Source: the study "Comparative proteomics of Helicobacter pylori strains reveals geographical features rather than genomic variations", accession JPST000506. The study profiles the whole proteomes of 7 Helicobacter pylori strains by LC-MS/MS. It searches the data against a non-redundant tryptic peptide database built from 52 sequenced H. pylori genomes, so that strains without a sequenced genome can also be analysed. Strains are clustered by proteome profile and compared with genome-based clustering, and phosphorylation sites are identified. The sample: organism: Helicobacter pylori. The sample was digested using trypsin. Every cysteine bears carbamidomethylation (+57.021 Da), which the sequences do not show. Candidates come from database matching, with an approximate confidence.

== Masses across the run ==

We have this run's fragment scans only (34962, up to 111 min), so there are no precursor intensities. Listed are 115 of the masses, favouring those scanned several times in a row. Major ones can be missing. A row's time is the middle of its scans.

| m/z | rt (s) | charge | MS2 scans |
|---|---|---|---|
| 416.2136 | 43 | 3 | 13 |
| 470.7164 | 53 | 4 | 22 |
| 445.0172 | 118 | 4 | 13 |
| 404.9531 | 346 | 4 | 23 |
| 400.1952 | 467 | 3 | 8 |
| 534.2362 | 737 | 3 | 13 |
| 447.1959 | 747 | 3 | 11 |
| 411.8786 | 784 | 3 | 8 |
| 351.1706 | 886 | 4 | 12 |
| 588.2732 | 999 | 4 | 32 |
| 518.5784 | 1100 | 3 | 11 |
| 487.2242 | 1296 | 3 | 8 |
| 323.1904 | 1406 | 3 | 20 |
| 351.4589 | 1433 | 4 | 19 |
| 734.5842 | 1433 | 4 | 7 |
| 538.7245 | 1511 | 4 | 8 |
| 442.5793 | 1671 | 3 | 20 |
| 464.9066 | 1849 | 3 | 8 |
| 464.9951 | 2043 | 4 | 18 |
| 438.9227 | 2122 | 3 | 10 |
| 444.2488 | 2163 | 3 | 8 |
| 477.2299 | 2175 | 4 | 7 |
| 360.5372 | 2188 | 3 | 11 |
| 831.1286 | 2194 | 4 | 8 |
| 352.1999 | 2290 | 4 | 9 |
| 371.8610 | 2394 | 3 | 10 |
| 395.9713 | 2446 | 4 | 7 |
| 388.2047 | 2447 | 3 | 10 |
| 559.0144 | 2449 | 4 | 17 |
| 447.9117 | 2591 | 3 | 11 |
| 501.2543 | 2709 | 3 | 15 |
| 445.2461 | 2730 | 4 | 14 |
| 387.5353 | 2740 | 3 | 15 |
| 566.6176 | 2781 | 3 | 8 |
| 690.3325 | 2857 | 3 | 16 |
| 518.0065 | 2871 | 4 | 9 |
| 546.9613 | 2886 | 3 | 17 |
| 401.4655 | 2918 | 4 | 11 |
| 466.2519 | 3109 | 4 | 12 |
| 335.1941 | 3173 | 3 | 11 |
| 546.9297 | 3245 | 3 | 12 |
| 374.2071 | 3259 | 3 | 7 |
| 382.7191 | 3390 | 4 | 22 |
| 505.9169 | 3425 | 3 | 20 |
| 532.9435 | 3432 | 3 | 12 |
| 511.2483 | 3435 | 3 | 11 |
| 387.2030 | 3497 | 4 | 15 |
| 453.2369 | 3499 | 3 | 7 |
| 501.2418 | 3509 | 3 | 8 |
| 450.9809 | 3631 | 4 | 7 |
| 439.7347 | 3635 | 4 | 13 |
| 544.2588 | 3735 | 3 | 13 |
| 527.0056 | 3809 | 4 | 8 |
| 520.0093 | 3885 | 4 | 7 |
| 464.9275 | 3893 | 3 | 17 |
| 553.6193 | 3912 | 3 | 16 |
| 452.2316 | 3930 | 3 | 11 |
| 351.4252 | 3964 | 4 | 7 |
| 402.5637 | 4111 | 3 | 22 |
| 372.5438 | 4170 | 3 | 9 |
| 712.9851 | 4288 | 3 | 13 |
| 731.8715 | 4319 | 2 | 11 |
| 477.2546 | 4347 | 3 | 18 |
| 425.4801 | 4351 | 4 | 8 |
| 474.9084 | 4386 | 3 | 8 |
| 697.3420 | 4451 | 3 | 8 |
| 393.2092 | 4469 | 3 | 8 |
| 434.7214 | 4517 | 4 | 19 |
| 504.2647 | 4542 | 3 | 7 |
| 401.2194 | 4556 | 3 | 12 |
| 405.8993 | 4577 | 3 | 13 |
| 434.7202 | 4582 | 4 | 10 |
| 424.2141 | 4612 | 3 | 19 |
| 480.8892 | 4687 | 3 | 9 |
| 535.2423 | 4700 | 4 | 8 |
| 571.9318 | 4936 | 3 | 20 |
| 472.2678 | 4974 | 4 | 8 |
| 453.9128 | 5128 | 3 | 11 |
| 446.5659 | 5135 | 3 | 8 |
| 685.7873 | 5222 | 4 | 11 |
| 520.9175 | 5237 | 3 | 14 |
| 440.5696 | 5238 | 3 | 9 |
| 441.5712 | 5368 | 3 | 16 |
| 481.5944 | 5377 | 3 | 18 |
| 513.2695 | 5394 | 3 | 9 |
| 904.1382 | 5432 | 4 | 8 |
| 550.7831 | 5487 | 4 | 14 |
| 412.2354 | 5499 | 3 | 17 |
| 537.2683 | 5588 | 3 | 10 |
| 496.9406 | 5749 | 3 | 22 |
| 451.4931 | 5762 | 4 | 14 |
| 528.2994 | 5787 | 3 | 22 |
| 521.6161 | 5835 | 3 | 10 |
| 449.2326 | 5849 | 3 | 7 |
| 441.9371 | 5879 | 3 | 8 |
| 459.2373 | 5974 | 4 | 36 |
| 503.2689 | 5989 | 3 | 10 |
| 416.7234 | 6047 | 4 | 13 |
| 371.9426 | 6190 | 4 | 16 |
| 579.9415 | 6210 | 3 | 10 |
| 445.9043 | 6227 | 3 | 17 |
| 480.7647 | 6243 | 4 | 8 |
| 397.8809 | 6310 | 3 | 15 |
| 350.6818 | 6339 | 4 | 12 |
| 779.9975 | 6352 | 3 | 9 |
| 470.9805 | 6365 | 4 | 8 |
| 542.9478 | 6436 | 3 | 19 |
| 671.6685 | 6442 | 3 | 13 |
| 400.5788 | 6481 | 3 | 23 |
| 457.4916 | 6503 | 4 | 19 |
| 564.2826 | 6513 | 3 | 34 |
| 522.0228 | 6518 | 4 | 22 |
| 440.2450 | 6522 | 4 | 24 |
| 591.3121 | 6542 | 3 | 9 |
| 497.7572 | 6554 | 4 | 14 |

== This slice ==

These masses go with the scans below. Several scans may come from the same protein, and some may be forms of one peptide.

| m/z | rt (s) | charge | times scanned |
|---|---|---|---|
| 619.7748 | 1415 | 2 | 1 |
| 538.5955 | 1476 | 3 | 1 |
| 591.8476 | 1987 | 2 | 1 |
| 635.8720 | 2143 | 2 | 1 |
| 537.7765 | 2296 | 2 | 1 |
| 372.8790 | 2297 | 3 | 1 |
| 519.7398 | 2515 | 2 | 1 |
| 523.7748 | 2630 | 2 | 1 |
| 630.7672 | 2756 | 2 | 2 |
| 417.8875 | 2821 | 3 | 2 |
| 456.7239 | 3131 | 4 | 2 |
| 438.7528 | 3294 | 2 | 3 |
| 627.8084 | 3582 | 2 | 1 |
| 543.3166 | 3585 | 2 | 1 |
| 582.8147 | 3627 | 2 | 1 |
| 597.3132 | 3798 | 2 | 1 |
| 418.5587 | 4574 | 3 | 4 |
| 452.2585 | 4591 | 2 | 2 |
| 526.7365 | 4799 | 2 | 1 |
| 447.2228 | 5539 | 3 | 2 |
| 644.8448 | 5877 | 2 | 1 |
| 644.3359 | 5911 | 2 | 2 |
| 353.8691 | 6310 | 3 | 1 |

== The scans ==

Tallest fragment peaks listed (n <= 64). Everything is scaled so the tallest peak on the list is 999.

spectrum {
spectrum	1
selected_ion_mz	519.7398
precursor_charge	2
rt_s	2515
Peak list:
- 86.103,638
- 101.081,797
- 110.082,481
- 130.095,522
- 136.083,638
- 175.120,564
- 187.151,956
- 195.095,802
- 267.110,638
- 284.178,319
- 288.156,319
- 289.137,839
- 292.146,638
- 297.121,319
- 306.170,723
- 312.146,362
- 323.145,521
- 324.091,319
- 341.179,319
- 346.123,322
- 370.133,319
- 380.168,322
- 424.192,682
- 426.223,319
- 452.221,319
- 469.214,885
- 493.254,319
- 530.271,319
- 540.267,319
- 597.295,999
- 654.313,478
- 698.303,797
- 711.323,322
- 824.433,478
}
Proposed peptide: (-17.03)-QTQTGAYMR
Estimated probability: 0.99
Marked peaks: y1 = 175.120; y2-H2O = 288.156; y2-NH3 = 289.137; y2 = 306.170; b3-H2O = 323.145; b4-H2O = 424.192; y3 = 469.214; y4 = 540.267; y5 = 597.295; y6 = 698.303

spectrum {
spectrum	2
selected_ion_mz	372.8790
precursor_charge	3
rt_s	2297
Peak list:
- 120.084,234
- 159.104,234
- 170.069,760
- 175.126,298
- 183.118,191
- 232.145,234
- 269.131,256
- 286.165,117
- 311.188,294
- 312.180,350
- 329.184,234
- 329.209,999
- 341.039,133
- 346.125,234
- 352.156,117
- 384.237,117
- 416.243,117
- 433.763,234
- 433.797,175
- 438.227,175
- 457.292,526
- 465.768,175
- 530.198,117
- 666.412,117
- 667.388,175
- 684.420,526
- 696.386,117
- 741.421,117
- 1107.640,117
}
Proposed peptide: WVM(+15.99)NIKPGR
Estimated probability: 0.99
Marked peaks: y1 = 175.126; y2 = 232.145; b2 = 286.165; y3-H2O = 311.188; y3-NH3 = 312.180; y3 = 329.184; y7-CH4SO^2+ = 384.237; y7^2+ = 416.243; y4 = 457.292; y8^2+ = 465.768; b4-NH3 = 530.198; y6-NH3 = 667.388; y6 = 684.420

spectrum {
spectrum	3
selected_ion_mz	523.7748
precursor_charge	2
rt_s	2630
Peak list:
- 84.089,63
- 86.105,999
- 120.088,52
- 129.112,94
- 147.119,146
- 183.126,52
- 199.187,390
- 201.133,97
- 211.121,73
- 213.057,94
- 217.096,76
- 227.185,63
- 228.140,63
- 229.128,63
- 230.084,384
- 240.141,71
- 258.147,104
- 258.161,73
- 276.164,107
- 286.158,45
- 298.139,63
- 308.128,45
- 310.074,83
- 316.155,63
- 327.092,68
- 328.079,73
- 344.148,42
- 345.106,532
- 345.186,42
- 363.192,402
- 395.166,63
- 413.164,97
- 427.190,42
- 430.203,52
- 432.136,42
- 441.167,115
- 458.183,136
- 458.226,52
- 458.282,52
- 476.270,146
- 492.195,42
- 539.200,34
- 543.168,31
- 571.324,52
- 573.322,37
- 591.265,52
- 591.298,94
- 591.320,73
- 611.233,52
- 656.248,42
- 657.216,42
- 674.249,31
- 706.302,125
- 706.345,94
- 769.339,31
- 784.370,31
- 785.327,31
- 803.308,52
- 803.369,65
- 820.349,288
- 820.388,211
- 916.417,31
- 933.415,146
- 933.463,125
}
Proposed peptide: ILNDDLSEK
Estimated probability: 0.99
Marked peaks: y1 = 147.119; a2 = 199.187; b2 = 227.185; y2-H2O = 258.147; y2 = 276.164; int(DLS-H2O) = 298.139; int(DLS) = 316.155; int(DDL) = 344.148; int(NDD) = 345.106; y3-H2O = 345.186; y3 = 363.192; y8-H2O^2+ = 458.226; y4-H2O = 458.282; y4 = 476.270; y5 = 591.298; y6 = 706.345; y7-NH3 = 803.369; y7 = 820.349; y8-NH3 = 916.417; y8 = 933.463

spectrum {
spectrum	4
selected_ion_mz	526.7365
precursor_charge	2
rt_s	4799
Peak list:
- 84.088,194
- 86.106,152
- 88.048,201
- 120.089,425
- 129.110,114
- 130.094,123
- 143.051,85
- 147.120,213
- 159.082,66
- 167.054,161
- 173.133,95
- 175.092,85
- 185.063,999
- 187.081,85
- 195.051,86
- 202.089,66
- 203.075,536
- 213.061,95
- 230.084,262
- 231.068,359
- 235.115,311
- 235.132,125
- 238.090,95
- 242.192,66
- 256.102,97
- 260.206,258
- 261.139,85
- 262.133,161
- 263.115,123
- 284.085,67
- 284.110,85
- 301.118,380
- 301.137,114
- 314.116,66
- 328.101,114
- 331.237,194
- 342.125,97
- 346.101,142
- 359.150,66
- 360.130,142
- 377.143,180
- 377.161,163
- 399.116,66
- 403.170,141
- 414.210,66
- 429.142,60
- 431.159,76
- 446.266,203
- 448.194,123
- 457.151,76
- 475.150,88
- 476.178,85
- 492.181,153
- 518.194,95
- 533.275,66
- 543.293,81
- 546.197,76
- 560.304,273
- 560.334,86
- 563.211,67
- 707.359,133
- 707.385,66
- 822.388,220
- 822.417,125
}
Proposed peptide: DDDFNDALK
Estimated probability: 0.99
Marked peaks: y1 = 147.120; a2 = 203.075; b2-H2O = 213.061; b2 = 231.068; y2-H2O = 242.192; y2 = 260.206; y3 = 331.237; b3 = 346.101; y4 = 446.266; b4-H2O = 475.150; y5-NH3 = 543.293; y5 = 560.304; y6 = 707.385; y7 = 822.388

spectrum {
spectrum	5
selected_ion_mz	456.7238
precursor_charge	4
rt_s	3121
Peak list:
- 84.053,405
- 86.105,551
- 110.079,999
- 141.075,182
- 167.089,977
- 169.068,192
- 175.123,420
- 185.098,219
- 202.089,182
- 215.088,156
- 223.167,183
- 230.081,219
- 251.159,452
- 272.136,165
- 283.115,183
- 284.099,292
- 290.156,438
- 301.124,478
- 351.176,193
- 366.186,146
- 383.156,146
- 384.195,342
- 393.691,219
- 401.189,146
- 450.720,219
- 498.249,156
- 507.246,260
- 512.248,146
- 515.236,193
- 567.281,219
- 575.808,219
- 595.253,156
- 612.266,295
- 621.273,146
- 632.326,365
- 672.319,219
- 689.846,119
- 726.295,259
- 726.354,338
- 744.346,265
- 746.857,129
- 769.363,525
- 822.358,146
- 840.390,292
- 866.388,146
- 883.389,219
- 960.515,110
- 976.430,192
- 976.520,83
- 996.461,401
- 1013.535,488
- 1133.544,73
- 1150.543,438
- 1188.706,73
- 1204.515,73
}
Proposed peptide: EMANDIHLNPNREDR
Estimated probability: 0.99
Marked peaks: y1 = 175.123; y2-H2O = 272.136; y2 = 290.156; y9^3+ = 384.195; y6^2+ = 393.691; y3-H2O = 401.189; y7^2+ = 450.720; y12^3+ = 498.249; y8^2+ = 507.246; b13^3+ = 512.248; y9-NH3^2+ = 567.281; y9^2+ = 575.808; int(PNRED) = 612.266; y10^2+ = 632.326; y5-NH3 = 672.319; y11^2+ = 689.846; y12^2+ = 746.857; y6-NH3 = 769.363; y7-NH3 = 883.389; y8-NH3 = 996.461; y8 = 1013.535; y9-NH3 = 1133.544; y9 = 1150.543

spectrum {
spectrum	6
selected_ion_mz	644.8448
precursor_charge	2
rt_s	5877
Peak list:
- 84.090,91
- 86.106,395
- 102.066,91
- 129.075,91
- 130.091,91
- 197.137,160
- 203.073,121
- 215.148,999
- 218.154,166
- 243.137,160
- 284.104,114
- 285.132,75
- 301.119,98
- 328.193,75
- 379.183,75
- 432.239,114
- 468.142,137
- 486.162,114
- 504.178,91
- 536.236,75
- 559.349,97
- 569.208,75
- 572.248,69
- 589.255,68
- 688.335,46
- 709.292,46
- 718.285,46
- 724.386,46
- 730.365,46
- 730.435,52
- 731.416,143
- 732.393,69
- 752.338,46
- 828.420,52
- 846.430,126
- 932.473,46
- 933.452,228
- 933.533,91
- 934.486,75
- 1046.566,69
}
Proposed peptide: EIISDGN(+0.98)ELVAK
Estimated probability: 0.95
Marked peaks: y1-NH3 = 130.091; a2 = 215.148; y2 = 218.154; b2 = 243.137; y5 = 559.349; y7 = 731.416; y8-H2O = 828.420; y8 = 846.430; y9 = 933.452; y10 = 1046.566

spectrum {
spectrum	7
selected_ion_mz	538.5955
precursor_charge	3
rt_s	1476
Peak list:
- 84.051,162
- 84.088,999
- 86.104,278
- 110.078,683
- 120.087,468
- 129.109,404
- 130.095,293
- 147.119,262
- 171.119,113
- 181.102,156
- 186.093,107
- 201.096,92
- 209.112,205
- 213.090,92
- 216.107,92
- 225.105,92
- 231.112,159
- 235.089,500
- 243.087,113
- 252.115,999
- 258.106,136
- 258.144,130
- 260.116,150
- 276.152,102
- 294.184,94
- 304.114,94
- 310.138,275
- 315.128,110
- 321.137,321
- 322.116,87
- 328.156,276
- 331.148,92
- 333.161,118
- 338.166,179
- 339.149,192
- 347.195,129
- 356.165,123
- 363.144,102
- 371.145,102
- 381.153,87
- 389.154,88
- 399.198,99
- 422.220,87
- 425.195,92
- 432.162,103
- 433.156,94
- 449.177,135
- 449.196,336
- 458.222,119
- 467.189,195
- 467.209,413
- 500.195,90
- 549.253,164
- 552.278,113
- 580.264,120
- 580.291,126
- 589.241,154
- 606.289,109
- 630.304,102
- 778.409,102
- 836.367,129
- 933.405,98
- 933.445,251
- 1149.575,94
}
Proposed peptide: NHSKLTPTEMQAEK
Estimated probability: 0.90
Marked peaks: b2-NH3 = 235.089; b2 = 252.115; y2-H2O = 258.144; y2 = 276.152; b3-H2O = 321.137; b3-NH3 = 322.116; b3 = 339.149; y3 = 347.195; int(EMQ) = 389.154; y4-NH3 = 458.222; y8^2+ = 467.209; y5 = 606.289; b7 = 778.409; y7 = 836.367; y8 = 933.445

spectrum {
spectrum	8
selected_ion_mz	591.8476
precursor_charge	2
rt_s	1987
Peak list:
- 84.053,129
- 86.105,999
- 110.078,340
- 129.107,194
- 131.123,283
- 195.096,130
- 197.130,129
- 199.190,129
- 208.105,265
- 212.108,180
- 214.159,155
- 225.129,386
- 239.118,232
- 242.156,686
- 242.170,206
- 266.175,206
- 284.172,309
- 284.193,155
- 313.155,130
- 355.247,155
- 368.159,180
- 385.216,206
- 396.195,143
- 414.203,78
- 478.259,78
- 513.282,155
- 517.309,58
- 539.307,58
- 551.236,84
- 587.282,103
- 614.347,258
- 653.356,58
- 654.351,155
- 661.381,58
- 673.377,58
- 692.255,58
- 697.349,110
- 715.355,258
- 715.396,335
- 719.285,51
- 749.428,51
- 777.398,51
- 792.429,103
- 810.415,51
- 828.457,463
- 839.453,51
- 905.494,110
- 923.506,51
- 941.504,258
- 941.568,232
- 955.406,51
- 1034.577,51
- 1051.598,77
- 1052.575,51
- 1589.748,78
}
Proposed peptide: IQIITTQTHK
Estimated probability: 0.98
Marked peaks: a2 = 214.159; b2-NH3 = 225.129; b2 = 242.156; y2 = 284.172; b3 = 355.247; y3 = 385.216; y4 = 513.282; y5 = 614.347; y6-H2O = 697.349; y6 = 715.355; y7-H2O = 810.415; y7 = 828.457; y8-H2O = 923.506; y8 = 941.568; y9-H2O = 1051.598; y9-NH3 = 1052.575

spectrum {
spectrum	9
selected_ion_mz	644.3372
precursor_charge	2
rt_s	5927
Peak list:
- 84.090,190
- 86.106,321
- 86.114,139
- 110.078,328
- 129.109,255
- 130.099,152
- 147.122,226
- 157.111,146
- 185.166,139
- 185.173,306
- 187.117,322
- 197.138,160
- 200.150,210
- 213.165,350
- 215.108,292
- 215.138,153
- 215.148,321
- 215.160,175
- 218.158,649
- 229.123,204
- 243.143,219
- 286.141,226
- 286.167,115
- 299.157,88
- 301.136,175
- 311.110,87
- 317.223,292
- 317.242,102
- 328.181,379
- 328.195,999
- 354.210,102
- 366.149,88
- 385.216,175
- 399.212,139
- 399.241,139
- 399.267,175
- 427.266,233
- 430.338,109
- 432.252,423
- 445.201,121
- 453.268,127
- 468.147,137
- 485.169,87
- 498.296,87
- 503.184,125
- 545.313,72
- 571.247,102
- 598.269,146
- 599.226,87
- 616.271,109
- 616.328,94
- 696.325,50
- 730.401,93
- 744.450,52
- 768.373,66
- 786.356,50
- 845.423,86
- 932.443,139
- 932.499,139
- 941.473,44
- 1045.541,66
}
Against scan 6, the neutral mass is about 1.02 Da lighter. Shared peaks include that scan's b2 and y2. Shifted by that mass: scan 6's y7 to 730.401, y8 to 845.423, y9 to 932.443, y10 to 1045.541.
Proposed peptide: EIISDGNELVAK
Estimated probability: 0.99
Marked peaks: a2 = 215.138; y2 = 218.158; b2 = 243.143; y3 = 317.223; y6-H2O^2+ = 328.195; y7 = 730.401; y8 = 845.423; y9 = 932.443; y10 = 1045.541

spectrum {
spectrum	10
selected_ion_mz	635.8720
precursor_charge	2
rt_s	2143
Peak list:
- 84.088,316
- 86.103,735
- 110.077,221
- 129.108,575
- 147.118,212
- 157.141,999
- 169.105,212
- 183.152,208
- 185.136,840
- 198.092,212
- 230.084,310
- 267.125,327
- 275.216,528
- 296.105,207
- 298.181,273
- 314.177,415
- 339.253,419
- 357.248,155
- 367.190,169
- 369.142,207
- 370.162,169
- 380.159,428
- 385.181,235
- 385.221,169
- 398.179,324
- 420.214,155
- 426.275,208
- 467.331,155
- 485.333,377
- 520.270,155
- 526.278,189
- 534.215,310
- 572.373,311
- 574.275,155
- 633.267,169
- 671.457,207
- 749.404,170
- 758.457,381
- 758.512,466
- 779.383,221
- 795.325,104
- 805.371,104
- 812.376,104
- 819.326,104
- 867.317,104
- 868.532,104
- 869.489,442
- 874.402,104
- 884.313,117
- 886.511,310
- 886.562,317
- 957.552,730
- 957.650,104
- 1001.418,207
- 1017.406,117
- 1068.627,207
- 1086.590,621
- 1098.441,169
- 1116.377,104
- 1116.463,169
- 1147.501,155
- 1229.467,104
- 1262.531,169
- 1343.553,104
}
Proposed peptide: AIEAQSVSPLKK
Estimated probability: 0.99
Marked peaks: y1 = 147.118; a2 = 157.141; b2 = 185.136; y2 = 275.216; int(SPL) = 298.181; b3 = 314.177; b4-H2O = 367.190; b4 = 385.221; int(SPLK) = 426.275; y4-H2O = 467.331; y4 = 485.333; y5 = 572.373; y6 = 671.457; y7 = 758.457; y8-H2O = 868.532; y8-NH3 = 869.489; y8 = 886.511; y9 = 957.552; y10-H2O = 1068.627; y10 = 1086.590

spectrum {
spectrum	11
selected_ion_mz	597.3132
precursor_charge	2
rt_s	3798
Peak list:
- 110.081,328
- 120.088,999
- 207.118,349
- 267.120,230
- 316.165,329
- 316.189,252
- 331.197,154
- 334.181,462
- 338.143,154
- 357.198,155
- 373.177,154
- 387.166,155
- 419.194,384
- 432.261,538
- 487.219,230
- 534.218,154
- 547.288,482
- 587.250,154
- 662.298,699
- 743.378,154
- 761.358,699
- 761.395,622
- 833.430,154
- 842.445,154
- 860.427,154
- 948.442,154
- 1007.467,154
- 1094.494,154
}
Proposed peptide: VSFVVN(+0.98)DREK
Estimated probability: 0.99
Marked peaks: b3-H2O = 316.165; b3 = 334.181; int(N(+0.98)DR) = 387.166; y3 = 432.261; y4 = 547.288; y5 = 662.298; y6-H2O = 743.378; y6 = 761.395; y7-H2O = 842.445; y7 = 860.427

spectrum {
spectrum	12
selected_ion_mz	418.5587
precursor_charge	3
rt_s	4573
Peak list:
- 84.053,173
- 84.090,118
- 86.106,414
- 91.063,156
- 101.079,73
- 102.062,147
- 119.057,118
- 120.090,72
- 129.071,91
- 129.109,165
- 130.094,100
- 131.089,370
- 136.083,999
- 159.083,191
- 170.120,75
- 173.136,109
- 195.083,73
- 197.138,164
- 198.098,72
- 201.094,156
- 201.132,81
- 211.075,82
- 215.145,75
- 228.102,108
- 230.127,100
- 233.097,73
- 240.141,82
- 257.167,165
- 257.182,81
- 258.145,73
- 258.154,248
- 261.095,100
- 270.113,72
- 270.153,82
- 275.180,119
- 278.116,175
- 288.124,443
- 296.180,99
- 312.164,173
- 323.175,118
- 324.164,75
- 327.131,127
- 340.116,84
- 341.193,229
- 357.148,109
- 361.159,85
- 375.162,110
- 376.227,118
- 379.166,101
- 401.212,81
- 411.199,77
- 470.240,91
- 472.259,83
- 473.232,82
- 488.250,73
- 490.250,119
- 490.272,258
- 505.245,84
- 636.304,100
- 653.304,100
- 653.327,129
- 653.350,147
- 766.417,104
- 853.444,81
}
Proposed peptide: SAEISLYNTQK
Estimated probability: 0.99
Marked peaks: a2 = 131.089; b2 = 159.083; y2-H2O = 257.167; y2-NH3 = 258.145; b3-H2O = 270.113; y2 = 275.180; b3 = 288.124; int(YNT-H2O) = 361.159; y3 = 376.227; int(YNT) = 379.166; b4 = 401.212; b5-H2O = 470.240; y4-H2O = 472.259; y4-NH3 = 473.232; b5 = 488.250; y4 = 490.272; y5-NH3 = 636.304; y5 = 653.327; y6 = 766.417; y7 = 853.444

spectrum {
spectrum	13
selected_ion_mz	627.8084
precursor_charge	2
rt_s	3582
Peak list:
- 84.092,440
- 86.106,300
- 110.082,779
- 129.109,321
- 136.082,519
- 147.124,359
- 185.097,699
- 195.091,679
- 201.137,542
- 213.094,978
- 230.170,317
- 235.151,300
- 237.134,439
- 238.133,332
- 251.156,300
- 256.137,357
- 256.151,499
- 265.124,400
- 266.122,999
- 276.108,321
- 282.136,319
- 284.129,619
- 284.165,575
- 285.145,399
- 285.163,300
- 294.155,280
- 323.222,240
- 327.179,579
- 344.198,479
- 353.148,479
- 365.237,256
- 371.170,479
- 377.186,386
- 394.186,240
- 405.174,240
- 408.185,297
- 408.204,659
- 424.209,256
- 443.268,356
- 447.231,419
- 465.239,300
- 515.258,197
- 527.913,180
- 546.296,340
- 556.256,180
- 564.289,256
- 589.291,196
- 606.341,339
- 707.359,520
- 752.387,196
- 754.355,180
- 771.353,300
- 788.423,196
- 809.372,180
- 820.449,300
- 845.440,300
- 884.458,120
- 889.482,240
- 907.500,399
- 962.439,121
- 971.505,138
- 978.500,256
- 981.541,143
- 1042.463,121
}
Proposed peptide: DPASITYVNM(+15.99)K
Estimated probability: 0.99
Marked peaks: a2 = 185.097; b2 = 213.094; a3 = 256.137; b3-H2O = 266.122; b3 = 284.129; y2 = 294.155; y3-CH4SO = 344.198; b4-H2O = 353.148; b4 = 371.170; y6-H2O^2+ = 377.186; y3 = 408.185; y4-CH4SO = 443.268; int(SITY) = 465.239; y5-CH4SO = 606.341; y6-NH3 = 754.355; y6 = 771.353; y7 = 884.458; y8-CH4SO = 907.500; y8 = 971.505

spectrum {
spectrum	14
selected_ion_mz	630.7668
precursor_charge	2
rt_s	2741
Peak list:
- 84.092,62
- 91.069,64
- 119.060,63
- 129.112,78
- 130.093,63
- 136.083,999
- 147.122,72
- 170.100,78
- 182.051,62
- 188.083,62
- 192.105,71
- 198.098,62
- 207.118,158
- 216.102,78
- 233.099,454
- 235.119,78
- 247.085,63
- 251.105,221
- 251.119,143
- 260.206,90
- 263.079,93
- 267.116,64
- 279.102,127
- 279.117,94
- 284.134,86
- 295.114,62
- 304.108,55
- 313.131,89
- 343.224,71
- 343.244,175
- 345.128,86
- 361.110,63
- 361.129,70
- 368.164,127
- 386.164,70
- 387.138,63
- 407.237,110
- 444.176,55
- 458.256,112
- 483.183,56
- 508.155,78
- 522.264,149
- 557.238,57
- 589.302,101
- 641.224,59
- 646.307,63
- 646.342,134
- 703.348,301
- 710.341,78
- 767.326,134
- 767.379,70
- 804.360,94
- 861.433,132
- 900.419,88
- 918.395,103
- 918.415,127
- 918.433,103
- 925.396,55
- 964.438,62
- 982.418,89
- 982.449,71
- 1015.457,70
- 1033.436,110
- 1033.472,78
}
Proposed peptide: no peptide assigned

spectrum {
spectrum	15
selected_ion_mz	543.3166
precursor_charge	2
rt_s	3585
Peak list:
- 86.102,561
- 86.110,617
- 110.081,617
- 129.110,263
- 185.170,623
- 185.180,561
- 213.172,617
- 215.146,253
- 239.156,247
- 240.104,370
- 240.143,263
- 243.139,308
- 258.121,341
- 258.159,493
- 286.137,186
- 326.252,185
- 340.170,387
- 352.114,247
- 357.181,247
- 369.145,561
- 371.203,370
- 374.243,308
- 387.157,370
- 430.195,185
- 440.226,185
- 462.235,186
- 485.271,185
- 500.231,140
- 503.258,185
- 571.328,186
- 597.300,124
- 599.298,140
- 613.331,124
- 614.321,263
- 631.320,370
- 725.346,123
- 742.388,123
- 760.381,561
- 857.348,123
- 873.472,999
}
Proposed peptide: LVIEQEVQK
Estimated probability: 0.99
Marked peaks: a2 = 185.170; y4-H2O^2+ = 243.139; b3 = 326.252; int(QEV) = 357.181; int(EQE-H2O) = 369.145; y3 = 374.243; int(EQE) = 387.157; y4-H2O = 485.271; int(IEQE) = 500.231; y5-H2O = 613.331; y5-NH3 = 614.321; y5 = 631.320; y6-H2O = 742.388; y6 = 760.381; y7 = 873.472

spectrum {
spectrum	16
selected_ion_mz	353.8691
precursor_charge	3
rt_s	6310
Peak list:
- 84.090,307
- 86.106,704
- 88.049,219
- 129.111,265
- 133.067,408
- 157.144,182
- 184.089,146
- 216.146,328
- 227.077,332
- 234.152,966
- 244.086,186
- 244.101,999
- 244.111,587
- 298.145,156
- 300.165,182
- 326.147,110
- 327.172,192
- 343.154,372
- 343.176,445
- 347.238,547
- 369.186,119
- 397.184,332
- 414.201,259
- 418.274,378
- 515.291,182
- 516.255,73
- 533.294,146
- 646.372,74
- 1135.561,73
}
Proposed peptide: DQVALDALSK
Estimated probability: 0.99
Marked peaks: y2 = 234.152; b2 = 244.086; b3-NH3 = 326.147; b3 = 343.154; y3 = 347.238; b4-NH3 = 397.184; b4 = 414.201; y4 = 418.274; y5-H2O = 515.291; y5-NH3 = 516.255; y5 = 533.294; y6 = 646.372

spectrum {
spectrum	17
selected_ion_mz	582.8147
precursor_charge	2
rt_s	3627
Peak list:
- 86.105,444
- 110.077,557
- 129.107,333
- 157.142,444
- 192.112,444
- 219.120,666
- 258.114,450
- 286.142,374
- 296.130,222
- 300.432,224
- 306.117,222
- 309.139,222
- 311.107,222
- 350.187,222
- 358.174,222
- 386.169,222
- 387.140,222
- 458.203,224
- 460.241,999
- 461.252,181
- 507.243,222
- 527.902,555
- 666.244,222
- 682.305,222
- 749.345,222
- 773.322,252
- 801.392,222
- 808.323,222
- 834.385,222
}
Proposed peptide: no confident match

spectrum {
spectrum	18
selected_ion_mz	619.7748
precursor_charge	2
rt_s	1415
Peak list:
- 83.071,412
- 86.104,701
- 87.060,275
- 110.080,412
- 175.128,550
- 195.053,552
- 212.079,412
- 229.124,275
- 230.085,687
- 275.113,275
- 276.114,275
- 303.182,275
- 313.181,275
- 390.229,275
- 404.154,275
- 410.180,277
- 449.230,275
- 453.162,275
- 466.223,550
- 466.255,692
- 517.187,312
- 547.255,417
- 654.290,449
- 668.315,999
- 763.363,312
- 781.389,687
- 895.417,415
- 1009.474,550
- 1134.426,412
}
Proposed peptide: NDGGNLSDYQR
Estimated probability: 0.99
Marked peaks: a1 = 87.060; y1 = 175.128; b2 = 230.085; y2 = 303.182; y3-NH3 = 449.230; y3 = 466.255; y5 = 668.315; y6-H2O = 763.363; y6 = 781.389; y7 = 895.417; y9 = 1009.474

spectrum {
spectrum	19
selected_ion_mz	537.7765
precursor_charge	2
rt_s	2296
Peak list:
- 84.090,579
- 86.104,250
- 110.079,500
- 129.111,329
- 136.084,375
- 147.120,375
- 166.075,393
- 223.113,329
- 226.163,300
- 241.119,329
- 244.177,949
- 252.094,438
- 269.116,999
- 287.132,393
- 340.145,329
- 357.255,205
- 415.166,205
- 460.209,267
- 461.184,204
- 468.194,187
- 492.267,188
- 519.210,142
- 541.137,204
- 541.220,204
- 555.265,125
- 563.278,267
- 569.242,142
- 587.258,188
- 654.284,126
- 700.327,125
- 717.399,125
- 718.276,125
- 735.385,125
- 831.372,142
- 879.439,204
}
Proposed peptide: MHAQSYLPK
Estimated probability: 0.99
Marked peaks: a2 = 241.119; b2 = 269.116; int(AQS) = 287.132; b3 = 340.145; y3 = 357.255; b4 = 468.194; y6-H2O = 717.399; b6 = 718.276; y6 = 735.385; b7 = 831.372

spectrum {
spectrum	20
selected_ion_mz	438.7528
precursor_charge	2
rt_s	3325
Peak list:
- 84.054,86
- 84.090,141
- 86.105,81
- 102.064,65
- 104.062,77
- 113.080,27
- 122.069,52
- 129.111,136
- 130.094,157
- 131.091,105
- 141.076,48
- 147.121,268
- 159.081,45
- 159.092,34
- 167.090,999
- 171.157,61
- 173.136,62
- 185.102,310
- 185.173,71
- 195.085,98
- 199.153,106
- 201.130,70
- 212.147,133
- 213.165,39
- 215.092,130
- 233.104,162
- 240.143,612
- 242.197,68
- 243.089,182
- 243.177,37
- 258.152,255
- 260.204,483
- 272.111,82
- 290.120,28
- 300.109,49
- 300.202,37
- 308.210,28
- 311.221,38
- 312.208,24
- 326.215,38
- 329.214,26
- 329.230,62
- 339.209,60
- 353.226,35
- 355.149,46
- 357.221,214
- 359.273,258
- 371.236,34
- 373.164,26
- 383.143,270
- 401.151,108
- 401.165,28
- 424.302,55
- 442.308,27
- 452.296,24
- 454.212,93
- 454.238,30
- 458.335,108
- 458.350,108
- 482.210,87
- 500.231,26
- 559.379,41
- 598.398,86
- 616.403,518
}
Proposed peptide: EMGTVVLK
Estimated probability: 0.99
Marked peaks: a2 = 233.104; b2-H2O = 243.089; y2-NH3 = 243.177; y2 = 260.204; a3 = 290.120; b3-H2O = 300.109; y6-NH3^2+ = 300.202; y3 = 359.273; b4-H2O = 401.151; y4 = 458.335; b5-H2O = 500.231; y5 = 559.379; y6-H2O = 598.398; y6 = 616.403

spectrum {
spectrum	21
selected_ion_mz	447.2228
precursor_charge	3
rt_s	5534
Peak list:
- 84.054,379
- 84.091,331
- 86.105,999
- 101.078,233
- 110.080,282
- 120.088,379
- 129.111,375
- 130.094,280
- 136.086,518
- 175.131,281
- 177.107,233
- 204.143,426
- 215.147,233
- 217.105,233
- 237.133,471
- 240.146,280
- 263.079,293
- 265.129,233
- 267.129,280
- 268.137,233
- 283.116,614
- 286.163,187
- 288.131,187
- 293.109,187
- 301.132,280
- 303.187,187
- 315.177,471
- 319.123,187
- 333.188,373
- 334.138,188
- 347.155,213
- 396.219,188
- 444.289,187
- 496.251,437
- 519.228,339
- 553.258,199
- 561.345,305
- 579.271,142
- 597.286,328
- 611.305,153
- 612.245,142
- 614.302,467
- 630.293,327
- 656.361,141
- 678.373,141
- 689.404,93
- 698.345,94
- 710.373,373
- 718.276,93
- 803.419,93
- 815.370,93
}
Proposed peptide: EGNLSEITYEGK
Estimated probability: 0.90
Marked peaks: y1-NH3 = 130.094; y2 = 204.143; b3-H2O = 283.116; b3 = 301.132; y3-H2O = 315.177; y3 = 333.188; y4 = 496.251; y5-H2O = 579.271; y5 = 597.286; b6-H2O = 612.245; b6 = 630.293; y6 = 710.373

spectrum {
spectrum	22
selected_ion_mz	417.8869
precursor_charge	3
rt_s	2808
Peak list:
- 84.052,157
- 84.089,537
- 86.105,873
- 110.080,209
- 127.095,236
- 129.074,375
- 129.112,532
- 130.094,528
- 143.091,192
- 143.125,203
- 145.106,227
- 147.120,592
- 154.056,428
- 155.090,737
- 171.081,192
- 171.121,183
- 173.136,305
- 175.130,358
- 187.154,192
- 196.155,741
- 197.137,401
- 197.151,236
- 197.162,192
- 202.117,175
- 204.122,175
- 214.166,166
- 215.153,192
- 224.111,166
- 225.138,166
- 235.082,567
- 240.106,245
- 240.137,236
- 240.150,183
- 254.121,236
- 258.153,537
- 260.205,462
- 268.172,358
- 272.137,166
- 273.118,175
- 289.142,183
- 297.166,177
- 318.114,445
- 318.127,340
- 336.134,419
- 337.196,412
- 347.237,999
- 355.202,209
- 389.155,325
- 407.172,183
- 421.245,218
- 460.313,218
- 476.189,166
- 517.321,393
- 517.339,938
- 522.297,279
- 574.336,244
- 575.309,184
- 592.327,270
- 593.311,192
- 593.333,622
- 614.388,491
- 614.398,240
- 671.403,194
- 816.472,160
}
Proposed peptide: SM(+15.99)TASSGPGISLK
Estimated probability: 0.99
Marked peaks: y1 = 147.120; b2-CH4SO = 171.081; b2 = 235.082; int(GIS-H2O) = 240.137; int(GIS) = 258.153; y2 = 260.205; int(PGI) = 268.172; b3-H2O = 318.114; b3 = 336.134; y3 = 347.237; int(PGIS) = 355.202; b4-H2O = 389.155; b4 = 407.172; y4 = 460.313; b5-H2O = 476.189; y5 = 517.339; y6 = 614.388; y7 = 671.403

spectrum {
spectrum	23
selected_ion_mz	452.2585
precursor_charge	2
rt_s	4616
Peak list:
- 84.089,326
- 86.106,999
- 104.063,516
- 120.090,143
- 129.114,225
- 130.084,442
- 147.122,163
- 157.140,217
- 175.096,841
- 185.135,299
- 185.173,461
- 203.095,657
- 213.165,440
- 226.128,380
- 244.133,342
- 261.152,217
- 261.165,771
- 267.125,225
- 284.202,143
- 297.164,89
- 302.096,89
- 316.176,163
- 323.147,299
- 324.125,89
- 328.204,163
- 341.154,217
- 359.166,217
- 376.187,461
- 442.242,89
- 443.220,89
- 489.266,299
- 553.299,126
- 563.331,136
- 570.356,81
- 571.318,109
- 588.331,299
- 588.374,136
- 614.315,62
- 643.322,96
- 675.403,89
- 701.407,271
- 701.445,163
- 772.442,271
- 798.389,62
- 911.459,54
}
Proposed peptide: MAIVLDNK
Estimated probability: 0.99
Marked peaks: y1-NH3 = 130.084; a2 = 175.096; y2-NH3 = 244.133; y2 = 261.152; b3 = 316.176; y3-NH3 = 359.166; y3 = 376.187; y4 = 489.266; y5-NH3 = 571.318; y5 = 588.331; b6 = 643.322; y6 = 701.407; y7 = 772.442

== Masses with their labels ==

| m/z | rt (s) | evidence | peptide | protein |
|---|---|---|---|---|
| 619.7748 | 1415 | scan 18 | NDGGNLSDYQR | cagE |
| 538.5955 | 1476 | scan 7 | NHSKLTPTEMQAEK | hopJ |
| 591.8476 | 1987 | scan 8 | IQIITTQTHK | folD |
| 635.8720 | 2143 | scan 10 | AIEAQSVSPLKK | Outer membrane protein (A0AAX0RKH7) |
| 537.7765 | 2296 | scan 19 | MHAQSYLPK | pqqE |
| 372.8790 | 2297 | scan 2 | WVM(+15.99)NIKPGR | rplP |
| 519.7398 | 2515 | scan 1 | (-17.03)-QTQTGAYMR | Tellurite resistance TerB family protein (A0A496JHH1) |
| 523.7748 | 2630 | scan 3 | ILNDDLSEK | cagE |
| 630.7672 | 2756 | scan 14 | no label | - |
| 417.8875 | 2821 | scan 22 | SM(+15.99)TASSGPGISLK | 2-oxoglutarate synthase subunit alpha (A0A7K1P0Y5) |
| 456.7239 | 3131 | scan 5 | EMANDIHLNPNREDR | cagE |
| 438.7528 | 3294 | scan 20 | EMGTVVLK | Acetyl-CoA C-acetyltransferase (A0A7K1P1U1) |
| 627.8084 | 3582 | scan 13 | DPASITYVNM(+15.99)K | folD |
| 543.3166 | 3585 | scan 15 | LVIEQEVQK | cagE |
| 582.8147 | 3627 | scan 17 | no label | - |
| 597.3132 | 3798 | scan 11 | VSFVVN(+0.98)DREK | Sodium:calcium antiporter (A0ABD7CBC3) |
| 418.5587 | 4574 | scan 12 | SAEISLYNTQK | jhp_0969 (or a close relative) |
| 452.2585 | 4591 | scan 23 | MAIVLDNK | secD |
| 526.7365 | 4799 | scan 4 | DDDFNDALK | a variant or close relative of thrC |
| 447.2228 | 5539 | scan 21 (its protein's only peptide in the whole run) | EGNLSEITYEGK | HP_0162 (or a close relative) (rests on one peptide) |
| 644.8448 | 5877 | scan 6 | EIISDGN(+0.98)ELVAK | 2-oxoglutarate synthase subunit alpha (A0A7K1P0Y5) |
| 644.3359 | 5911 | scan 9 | EIISDGNELVAK | 2-oxoglutarate synthase subunit alpha (A0A7K1P0Y5) |
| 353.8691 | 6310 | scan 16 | DQVALDALSK | a variant or close relative of pqqE |

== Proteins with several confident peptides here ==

- Scans 3, 5, 15 and 18: 4 peptides of Type IV secretion system protein CagE (cagE, Q48252). These scans cover residues 14-22, 140-154, 384-392 and 890-900 of its 983 residues.
- Scans 6, 9 and 22: 2 peptides of 2-oxoglutarate synthase subunit alpha (F7218_05775, A0A7K1P0Y5). These scans cover residues 3-14 and 73-85 of its 375 residues.
- Scans 8 and 13: 2 peptides of Bifunctional protein FolD (folD, A0A7K1P0P8). These scans cover residues 28-37 and 49-59 of its 292 residues.
- Scans 16 and 19: 2 peptides of Zinc protease PqqE (pqqE, O25656) or of its close relatives.